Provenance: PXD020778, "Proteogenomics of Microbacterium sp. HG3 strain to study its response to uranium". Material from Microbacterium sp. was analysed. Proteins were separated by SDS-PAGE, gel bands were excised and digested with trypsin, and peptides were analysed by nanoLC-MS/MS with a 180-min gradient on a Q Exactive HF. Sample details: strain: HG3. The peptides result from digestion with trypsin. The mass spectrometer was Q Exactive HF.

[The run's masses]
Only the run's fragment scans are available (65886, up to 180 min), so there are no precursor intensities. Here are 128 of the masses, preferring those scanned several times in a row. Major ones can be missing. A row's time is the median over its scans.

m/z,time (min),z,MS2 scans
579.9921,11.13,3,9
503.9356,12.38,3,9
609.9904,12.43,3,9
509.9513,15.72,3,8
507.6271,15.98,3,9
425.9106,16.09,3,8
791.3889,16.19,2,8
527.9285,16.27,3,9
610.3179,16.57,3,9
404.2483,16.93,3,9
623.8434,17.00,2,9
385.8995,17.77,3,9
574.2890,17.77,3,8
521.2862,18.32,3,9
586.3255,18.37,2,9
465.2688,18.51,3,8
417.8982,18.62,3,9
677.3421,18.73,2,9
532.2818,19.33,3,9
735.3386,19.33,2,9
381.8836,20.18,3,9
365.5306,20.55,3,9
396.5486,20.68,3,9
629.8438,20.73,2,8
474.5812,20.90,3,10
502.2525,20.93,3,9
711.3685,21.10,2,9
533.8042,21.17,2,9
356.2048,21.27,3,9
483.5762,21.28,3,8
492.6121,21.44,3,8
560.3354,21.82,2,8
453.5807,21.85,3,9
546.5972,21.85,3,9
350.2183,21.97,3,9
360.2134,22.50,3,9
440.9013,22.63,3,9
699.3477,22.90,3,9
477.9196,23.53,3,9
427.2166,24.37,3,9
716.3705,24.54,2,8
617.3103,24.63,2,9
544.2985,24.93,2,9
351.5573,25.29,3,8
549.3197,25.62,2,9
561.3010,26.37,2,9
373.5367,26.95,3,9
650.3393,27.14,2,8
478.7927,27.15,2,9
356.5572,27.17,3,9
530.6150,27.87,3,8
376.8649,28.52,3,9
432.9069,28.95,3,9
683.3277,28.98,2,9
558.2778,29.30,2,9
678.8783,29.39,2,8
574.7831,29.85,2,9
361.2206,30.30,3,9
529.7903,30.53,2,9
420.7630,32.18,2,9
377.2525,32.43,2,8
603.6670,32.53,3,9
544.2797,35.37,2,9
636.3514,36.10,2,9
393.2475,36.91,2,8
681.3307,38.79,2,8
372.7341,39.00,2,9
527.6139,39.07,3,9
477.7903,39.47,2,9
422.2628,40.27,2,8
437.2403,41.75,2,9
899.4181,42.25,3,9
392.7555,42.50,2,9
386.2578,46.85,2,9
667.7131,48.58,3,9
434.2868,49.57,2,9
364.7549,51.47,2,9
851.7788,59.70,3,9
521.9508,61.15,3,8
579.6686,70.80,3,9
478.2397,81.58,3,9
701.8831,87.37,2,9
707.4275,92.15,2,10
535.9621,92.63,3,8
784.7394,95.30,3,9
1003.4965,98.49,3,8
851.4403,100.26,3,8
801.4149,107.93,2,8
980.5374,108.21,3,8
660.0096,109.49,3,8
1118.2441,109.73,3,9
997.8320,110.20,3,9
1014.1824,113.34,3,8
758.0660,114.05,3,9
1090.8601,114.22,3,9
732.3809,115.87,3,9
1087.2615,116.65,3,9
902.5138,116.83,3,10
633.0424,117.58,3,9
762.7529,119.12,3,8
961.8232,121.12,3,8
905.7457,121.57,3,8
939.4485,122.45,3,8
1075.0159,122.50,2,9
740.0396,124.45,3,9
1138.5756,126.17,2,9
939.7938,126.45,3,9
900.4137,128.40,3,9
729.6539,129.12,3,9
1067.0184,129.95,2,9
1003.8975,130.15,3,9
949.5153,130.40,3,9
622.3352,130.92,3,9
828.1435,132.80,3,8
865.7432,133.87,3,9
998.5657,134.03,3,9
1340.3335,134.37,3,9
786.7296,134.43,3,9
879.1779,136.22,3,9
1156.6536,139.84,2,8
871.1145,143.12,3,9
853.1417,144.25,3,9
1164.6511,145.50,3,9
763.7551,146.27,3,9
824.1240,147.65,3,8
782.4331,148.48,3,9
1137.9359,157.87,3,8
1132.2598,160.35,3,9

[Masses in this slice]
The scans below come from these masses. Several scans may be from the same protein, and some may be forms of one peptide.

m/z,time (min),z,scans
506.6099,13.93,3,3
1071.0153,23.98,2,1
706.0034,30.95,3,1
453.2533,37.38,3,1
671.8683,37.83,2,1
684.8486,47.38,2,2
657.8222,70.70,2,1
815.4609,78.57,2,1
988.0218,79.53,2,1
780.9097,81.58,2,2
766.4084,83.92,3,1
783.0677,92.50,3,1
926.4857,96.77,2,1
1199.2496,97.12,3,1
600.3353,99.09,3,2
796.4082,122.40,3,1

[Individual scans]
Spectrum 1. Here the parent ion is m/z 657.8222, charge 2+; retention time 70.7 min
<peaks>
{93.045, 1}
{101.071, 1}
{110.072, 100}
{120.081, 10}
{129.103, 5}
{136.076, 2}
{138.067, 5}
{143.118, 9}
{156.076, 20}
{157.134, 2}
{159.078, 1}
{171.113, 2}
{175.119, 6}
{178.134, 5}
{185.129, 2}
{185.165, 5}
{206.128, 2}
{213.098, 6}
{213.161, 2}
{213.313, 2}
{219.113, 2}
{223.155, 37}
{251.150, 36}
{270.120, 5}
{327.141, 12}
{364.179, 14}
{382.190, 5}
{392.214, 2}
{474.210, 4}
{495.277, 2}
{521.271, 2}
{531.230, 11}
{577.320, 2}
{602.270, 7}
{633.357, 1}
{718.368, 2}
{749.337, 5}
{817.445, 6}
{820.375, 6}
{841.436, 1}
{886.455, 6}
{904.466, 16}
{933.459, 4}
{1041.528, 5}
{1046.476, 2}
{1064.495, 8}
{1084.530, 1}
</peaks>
ID: HLMLAFAGFGGGH (99%)
Peak assignments: 110.072 (immonium H), 120.081 (immonium F), 138.067 (y1-H2O), 156.076 (y1), 157.134 (internal LA-CO), 185.129 (internal LA), 213.098 (y2), 219.113 (internal AF), 223.155 (a2), 251.150 (b2), 270.120 (y3), 327.141 (y4), 364.179 (b3-H2O), 382.190 (b3), 474.210 (y5), 495.277 (b4), 531.230 (y6), 602.270 (y7), 749.337 (y8), 820.375 (y9), 841.436 (b8), 933.459 (y10), 1064.495 (y11), 1084.530 (b11-H2O)

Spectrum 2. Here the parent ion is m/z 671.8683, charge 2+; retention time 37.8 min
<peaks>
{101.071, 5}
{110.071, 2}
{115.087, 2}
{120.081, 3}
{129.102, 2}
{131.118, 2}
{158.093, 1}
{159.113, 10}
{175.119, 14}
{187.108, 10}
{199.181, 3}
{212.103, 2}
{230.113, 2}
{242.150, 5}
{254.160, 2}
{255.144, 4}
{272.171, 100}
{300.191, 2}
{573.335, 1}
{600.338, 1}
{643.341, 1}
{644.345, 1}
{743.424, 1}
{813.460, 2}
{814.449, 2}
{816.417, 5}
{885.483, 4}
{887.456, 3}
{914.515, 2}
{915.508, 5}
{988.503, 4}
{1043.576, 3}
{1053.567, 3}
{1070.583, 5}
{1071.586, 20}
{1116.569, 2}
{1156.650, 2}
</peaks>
ID: LLQTAGADVEAVR (90%)
Peak assignments: 101.071 (immonium Q), 158.093 (y1-NH3), 175.119 (y1), 199.181 (a2), 573.335 (y5), 816.417 (y8), 887.456 (y9), 988.503 (y10), 1116.569 (y11)

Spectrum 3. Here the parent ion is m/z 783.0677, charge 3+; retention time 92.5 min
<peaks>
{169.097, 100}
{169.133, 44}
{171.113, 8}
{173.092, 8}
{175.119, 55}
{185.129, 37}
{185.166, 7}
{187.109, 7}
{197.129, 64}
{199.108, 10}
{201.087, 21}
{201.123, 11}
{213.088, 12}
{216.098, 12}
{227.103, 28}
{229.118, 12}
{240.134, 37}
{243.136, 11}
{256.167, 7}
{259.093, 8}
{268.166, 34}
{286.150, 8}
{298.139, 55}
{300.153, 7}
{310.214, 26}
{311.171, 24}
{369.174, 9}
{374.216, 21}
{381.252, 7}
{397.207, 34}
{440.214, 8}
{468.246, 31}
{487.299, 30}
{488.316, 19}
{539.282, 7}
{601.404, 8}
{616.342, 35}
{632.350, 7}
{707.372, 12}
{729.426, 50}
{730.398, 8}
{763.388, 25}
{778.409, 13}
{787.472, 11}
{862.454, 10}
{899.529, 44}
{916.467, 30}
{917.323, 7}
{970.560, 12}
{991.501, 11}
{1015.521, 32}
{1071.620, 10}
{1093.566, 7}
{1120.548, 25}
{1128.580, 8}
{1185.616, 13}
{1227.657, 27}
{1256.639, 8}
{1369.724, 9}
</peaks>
ID: RFQTVMVEEPDVEDAISILR (90%)
Peak assignments: 175.119 (y1), 488.316 (y4), 601.404 (y5), 632.350 (b5), 763.388 (b6), 787.472 (y7), 862.454 (b7), 991.501 (b8), 1120.548 (b9), 1227.657 (y11)

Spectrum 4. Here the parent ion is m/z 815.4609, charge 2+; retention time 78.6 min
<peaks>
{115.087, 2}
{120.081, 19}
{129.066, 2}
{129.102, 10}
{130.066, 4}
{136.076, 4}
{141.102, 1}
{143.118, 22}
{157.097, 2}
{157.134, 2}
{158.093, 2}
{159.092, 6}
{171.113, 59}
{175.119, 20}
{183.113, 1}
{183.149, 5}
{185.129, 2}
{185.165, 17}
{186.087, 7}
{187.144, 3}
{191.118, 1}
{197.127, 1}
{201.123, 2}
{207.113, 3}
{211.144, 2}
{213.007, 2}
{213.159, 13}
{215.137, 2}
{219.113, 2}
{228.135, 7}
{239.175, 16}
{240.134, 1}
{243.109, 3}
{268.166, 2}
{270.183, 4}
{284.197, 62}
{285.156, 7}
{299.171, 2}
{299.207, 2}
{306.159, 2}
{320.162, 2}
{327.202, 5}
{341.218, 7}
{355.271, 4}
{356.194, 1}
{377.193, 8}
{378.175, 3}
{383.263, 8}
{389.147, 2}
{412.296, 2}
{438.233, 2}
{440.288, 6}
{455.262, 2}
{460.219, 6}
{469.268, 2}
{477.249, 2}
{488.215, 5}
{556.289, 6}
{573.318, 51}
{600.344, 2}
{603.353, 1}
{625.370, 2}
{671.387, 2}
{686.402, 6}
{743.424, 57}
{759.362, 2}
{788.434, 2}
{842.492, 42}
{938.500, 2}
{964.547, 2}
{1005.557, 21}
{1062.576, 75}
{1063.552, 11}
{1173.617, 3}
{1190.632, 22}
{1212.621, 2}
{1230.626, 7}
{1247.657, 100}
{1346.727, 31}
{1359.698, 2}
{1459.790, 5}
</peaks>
ID: AVIVGQGYVGLPVAMR (99%)
Peak assignments: 129.102 (internal VG-CO), 136.076 (immonium Y), 143.118 (a2), 157.097 (internal VG), 158.093 (y1-NH3), 171.113 (b2), 175.119 (y1), 183.149 (internal LP-CO), 185.165 (internal VI-CO), 186.087 (internal GQ), 197.127 (internal PV), 211.144 (internal LP), 213.159 (internal VI), 243.109 (internal GQG), 268.166 (internal GLP), 270.183 (internal IVG), 284.197 (b3), 285.156 (internal VGQ), 306.159 (y2), 320.162 (internal GYV), 355.271 (a4), 377.193 (y3), 383.263 (b4), 440.288 (b5), 556.289 (y5-NH3), 573.318 (y5), 625.370 (b7), 686.402 (y6), 743.424 (y7), 788.434 (b8), 842.492 (y8), 1005.557 (y9), 1062.576 (y10), 1173.617 (y11-NH3), 1190.632 (y11), 1230.626 (y12-NH3), 1247.657 (y12), 1346.727 (y13)

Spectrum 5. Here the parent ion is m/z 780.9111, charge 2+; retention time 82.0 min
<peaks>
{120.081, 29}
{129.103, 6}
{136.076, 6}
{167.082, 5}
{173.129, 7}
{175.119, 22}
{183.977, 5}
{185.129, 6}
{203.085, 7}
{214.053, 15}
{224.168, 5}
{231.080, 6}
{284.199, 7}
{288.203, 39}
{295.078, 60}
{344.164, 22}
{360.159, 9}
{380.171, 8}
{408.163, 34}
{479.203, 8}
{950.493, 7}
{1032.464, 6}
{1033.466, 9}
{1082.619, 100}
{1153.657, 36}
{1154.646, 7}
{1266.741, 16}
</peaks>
ID: M(ox)M(ox)IAPAVELGVEIR (90%)
Peak assignments: 175.119 (y1), 185.129 (internal IA), 231.080 (b2-CH4SO), 288.203 (y2), 295.078 (b2), 344.164 (b3-CH4SO), 380.171 (a3), 408.163 (b3), 479.203 (b4), 1082.619 (y10), 1153.657 (y11), 1266.741 (y12)

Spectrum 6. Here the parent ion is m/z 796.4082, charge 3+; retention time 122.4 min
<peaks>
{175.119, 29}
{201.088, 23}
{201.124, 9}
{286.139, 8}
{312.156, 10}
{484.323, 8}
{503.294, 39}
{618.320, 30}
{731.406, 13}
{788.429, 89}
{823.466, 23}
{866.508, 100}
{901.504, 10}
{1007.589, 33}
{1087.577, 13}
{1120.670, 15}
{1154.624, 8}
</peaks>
ID: AEAELMVASLDAVDALGLDGATVR (90%)
Peak assignments: 175.119 (y1), 201.088 (b2), 201.124 (internal SL), 286.139 (internal DAV), 503.294 (y5), 618.320 (y6), 731.406 (y7), 788.429 (y8), 901.504 (y9), 1087.577 (y11)
Looks chimeric with: RIDVPELLAILDTAPGEVPVLR, charge 3, m/z 796.13; its peaks: 484.323 (y4), 823.466 (b7), 866.508 (y8), 1007.589 (b9), 1120.670 (b10)

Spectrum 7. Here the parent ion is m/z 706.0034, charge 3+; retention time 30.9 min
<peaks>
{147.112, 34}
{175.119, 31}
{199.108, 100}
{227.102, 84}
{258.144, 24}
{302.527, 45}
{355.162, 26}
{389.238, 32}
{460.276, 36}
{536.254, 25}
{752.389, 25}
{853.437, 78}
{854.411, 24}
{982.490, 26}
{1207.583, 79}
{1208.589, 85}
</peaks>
ID: GNQHVNSATPEQTYEALEK (90%)
Peak assignments: 147.112 (y1), 199.108 (internal TP), 227.102 (internal PE), 258.144 (y2-H2O), 355.162 (internal PEQ), 389.238 (y3), 460.276 (y4), 536.254 (b5), 752.389 (y6), 853.437 (y7), 1207.583 (y10), 1208.589 (y10 isotope)

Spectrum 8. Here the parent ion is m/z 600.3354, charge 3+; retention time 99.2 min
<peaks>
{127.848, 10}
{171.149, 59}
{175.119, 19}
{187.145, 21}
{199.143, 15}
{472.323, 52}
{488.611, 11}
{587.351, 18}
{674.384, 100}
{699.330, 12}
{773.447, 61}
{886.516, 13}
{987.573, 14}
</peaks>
ID: VVGQDEAITLVSDAIIR (99%)
Peak assignments: 171.149 (a2), 175.119 (y1), 199.143 (b2), 472.323 (y4), 587.351 (y5), 674.384 (y6), 699.330 (b7), 773.447 (y7), 987.573 (y9)

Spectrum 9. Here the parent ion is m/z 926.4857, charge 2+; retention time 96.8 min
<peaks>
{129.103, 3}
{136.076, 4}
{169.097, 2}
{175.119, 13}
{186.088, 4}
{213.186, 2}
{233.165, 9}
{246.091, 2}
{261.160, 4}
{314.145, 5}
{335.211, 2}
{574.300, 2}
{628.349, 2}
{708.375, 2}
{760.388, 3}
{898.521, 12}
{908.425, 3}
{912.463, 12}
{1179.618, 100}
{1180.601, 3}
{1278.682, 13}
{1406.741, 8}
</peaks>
ID: FLGQQVPAVGFSLGFER (90%)
Peak assignments: 169.097 (internal PA), 175.119 (y1), 186.088 (internal GQ), 233.165 (a2), 261.160 (b2), 314.145 (internal GQQ), 574.300 (b5), 708.375 (y6), 912.463 (y8), 1179.618 (y11), 1278.682 (y12), 1406.741 (y13)

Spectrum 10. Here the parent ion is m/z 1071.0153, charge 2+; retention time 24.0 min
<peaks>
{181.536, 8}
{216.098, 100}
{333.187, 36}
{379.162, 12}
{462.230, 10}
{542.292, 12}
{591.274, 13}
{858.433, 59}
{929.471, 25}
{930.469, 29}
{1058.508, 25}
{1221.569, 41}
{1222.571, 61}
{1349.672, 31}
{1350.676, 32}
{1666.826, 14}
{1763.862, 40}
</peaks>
ID: TNYPTSQKYEAPAVEETRG (99%)
Peak assignments: 216.098 (b2), 333.187 (y3), 379.162 (b3), 462.230 (y4), 542.292 (internal PTSQK), 591.274 (y5), 858.433 (y8), 929.471 (y9), 930.469 (y9 isotope), 1058.508 (y10), 1221.569 (y11), 1222.571 (y11 isotope), 1349.672 (y12), 1350.676 (y12 isotope)

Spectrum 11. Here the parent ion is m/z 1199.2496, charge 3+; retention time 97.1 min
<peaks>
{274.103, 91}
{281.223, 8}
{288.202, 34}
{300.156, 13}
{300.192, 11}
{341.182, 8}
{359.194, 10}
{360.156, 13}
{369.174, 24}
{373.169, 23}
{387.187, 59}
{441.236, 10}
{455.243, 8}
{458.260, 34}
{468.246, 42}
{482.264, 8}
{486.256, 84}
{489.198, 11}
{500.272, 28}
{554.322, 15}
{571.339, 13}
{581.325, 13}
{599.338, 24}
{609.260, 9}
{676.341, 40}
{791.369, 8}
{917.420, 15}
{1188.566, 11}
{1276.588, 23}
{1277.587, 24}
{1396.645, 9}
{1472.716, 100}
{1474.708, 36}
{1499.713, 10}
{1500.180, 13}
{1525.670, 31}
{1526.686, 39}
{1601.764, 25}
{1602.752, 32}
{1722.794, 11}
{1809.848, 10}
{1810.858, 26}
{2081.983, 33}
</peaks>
ID: VLSGELPFDESLLDGVDAHEPVGSAQAADMQELR (90%)
Peak assignments: 274.103 (internal SGE), 288.202 (y2), 300.156 (internal GEL), 300.192 (b3), 341.182 (internal PVGS), 360.156 (internal PFD), 387.187 (y6-H2O^2), 458.260 (a5), 468.246 (b5-H2O), 486.256 (b5), 489.198 (internal PFDE), 581.325 (b6-H2O), 599.338 (b6), 676.341 (y5), 791.369 (y6), 1276.588 (y12), 1277.587 (y12 isotope), 1472.716 (y14), 1601.764 (y15), 1809.848 (y17)

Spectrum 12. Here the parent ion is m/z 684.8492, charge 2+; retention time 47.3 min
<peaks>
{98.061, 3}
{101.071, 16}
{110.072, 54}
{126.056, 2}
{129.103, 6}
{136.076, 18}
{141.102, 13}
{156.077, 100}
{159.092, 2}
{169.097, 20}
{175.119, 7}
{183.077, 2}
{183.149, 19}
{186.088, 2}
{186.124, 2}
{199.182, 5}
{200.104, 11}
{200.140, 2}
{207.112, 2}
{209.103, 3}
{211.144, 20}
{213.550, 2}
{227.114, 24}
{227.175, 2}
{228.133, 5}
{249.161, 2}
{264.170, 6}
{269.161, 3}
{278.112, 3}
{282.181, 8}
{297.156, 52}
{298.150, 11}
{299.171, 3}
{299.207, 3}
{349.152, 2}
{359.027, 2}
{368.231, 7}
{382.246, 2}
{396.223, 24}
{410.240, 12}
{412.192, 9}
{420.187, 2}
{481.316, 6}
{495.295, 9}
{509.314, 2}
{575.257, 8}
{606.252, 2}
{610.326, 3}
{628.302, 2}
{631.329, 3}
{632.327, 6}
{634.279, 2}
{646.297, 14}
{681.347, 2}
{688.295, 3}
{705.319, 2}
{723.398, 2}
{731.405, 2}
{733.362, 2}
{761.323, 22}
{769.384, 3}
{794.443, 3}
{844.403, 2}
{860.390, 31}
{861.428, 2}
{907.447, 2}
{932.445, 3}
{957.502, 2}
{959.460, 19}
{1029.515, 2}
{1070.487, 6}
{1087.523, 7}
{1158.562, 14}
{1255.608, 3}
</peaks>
ID: IPAQVVDAYNAAH (99%)
Peak assignments: 101.071 (immonium Q), 110.072 (immonium H), 136.076 (immonium Y), 141.102 (internal PA-CO), 156.077 (y1), 169.097 (internal PA), 183.149 (a2), 186.088 (internal NA), 200.104 (internal AQ), 200.140 (internal QV-CO), 209.103 (y2-H2O), 211.144 (b2), 227.114 (y2), 228.133 (internal QV), 264.170 (b3-H2O), 278.112 (internal YN), 282.181 (b3), 297.156 (internal PAQ), 298.150 (y3), 299.171 (internal AQV), 349.152 (internal AYN), 382.246 (a4), 396.223 (internal PAQV), 410.240 (b4), 412.192 (y4), 420.187 (internal AYNA), 481.316 (a5), 495.295 (internal PAQVV), 509.314 (b5), 575.257 (y5), 628.302 (y12^2), 646.297 (y6), 723.398 (b7), 761.323 (y7), 794.443 (b8), 860.390 (y8), 957.502 (b9), 959.460 (y9), 1070.487 (y10-NH3), 1087.523 (y10), 1158.562 (y11), 1255.608 (y12)

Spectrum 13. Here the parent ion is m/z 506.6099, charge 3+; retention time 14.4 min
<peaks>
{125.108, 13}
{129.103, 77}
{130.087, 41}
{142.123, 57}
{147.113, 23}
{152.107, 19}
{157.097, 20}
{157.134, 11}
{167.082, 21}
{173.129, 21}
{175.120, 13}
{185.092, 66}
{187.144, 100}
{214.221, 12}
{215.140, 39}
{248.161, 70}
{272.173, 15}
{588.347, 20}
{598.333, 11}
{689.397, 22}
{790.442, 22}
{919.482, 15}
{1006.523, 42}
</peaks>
ID: LTPSISETTSKTPR (99%)
Peak assignments: 175.120 (y1), 187.144 (a2), 215.140 (b2), 272.173 (y2), 588.347 (y5), 689.397 (y6), 790.442 (y7), 919.482 (y8), 1006.523 (y9)

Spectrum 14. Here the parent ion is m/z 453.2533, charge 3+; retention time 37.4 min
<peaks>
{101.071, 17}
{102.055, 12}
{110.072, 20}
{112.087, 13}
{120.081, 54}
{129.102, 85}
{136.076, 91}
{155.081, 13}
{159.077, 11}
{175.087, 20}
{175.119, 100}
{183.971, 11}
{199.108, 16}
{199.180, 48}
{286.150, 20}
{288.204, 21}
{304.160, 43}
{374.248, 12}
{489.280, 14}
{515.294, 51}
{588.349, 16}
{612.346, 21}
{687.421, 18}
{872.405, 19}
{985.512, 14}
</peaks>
ID: TPRESASVLLER (60%); else anything else (40%)
Peak assignments: 102.055 (immonium E), 112.087 (immonium R-NH3), 175.119 (y1), 199.108 (b2), 286.150 (b5^2), 304.160 (y2), 985.512 (y9-H2O)

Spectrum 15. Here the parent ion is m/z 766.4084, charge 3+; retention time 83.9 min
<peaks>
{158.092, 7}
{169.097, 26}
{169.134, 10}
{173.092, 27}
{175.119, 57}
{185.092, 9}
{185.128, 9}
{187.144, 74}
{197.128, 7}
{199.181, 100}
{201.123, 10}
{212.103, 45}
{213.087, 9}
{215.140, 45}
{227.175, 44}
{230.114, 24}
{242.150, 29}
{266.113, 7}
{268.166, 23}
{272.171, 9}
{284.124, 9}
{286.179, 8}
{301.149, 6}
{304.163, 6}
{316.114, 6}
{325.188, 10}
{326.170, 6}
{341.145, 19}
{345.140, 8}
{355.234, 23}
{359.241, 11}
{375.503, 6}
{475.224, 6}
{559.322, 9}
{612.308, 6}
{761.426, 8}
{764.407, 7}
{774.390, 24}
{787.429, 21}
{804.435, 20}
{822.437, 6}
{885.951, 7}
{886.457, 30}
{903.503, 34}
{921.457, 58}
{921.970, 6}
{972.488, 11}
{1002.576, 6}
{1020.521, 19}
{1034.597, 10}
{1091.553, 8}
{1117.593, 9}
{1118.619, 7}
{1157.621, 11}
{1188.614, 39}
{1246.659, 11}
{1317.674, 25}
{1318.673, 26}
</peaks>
ID: LLQTAGADVEAVRADVEAEIAR (90%)
Peak assignments: 158.092 (y1-NH3), 175.119 (y1), 199.181 (a2), 227.175 (b2), 301.149 (internal QTA), 355.234 (b3), 359.241 (y3), 559.322 (y5), 764.407 (y14^2), 787.429 (y7), 885.951 (y17^2)
Looks chimeric with: ATGDPAVFWLDANR, charge 2, m/z 766.88; its peaks: 173.092 (b2), 230.114 (b3), 345.140 (b4), 475.224 (y4), 774.390 (y6), 921.457 (y7), 1020.521 (y8), 1188.614 (y10)

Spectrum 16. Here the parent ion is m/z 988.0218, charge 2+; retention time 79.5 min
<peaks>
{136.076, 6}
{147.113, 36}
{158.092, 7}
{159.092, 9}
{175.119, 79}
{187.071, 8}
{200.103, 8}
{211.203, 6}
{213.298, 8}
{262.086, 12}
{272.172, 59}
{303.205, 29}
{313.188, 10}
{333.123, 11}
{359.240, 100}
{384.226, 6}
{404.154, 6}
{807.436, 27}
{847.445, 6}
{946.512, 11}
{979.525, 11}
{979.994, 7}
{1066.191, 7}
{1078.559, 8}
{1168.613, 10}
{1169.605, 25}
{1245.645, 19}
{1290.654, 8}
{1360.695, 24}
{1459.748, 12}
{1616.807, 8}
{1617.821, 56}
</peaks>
ID: QALAWVIDRDAYVDIAR (90%)
Peak assignments: 136.076 (immonium Y), 158.092 (y1-NH3), 159.092 (immonium W), 175.119 (y1), 187.071 (internal DA), 200.103 (b2), 313.188 (b3), 359.240 (y3), 384.226 (b4), 807.436 (y7), 1078.559 (y9), 1168.613 (b10), 1616.807 (b14)
Looks chimeric with: M(ox)NAALVDGEIVGFVGSGPAR, charge 2, m/z 988.50; its peaks: 262.086 (b2), 333.123 (b3), 847.445 (y9), 946.512 (y10), 1459.748 (y15)

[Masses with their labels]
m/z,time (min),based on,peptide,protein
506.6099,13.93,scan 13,LTPSISETTSKTPR,sdhC
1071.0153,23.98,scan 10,TNYPTSQKYEAPAVEETRG,-
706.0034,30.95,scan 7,GNQHVNSATPEQTYEALEK,Chaperone protein ClpB (A0A4Y4B7Q1)
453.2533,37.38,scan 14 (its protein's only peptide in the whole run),TPRESASVLLER (uncertain),"Competence damage-inducible protein A (A0A4Y3QID4), if the peptide is right (rests on one peptide)"
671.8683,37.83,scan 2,LLQTAGADVEAVR,Chaperone protein ClpB (A0A4Y4B7Q1)
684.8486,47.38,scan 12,IPAQVVDAYNAAH,Lsr2 family protein (A0AAD3ZZ37)
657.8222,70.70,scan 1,HLMLAFAGFGGGH,sdhC
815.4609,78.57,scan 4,AVIVGQGYVGLPVAMR,-
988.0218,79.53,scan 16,QALAWVIDRDAYVDIAR,ABC transporter substrate-binding protein (A0ACD4B7I7)
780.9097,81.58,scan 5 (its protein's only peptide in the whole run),M(ox)M(ox)IAPAVELGVEIR,purK (rests on one peptide)
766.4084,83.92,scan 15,LLQTAGADVEAVRADVEAEIAR,Chaperone protein ClpB (A0A4Y4B7Q1)
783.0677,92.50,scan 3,RFQTVMVEEPDVEDAISILR,Chaperone protein ClpB (A0A4Y4B7Q1)
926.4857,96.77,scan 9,FLGQQVPAVGFSLGFER,hisS
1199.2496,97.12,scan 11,VLSGELPFDESLLDGVDAHEPVGSAQAADMQELR,-
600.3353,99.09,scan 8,VVGQDEAITLVSDAIIR,Chaperone protein ClpB (A0A4Y4B7Q1)
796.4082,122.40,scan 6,AEAELMVASLDAVDALGLDGATVR,hisS

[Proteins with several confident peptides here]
- Scans 1 and 13: 2 peptides of Succinate dehydrogenase, cytochrome b556 subunit (sdhC, A0ACD4B9J3, Microbacterium maritypicum). These scans cover residues 7-20 and 132-144 of its 144 residues.
- Scans 2, 3, 7, 8 and 15: 5 peptides of Chaperone protein ClpB (clpB_1, A0A4Y4B7Q1, Microbacterium maritypicum). These scans cover residues 49-70, 150-168, 337-356 and 578-594 of its 875 residues.
- Scans 6 and 9: 2 peptides of Histidine--tRNA ligase (hisS, A0A4Y4BCP7, Microbacterium maritypicum). These scans cover residues 151-174 and 326-342 of its 425 residues.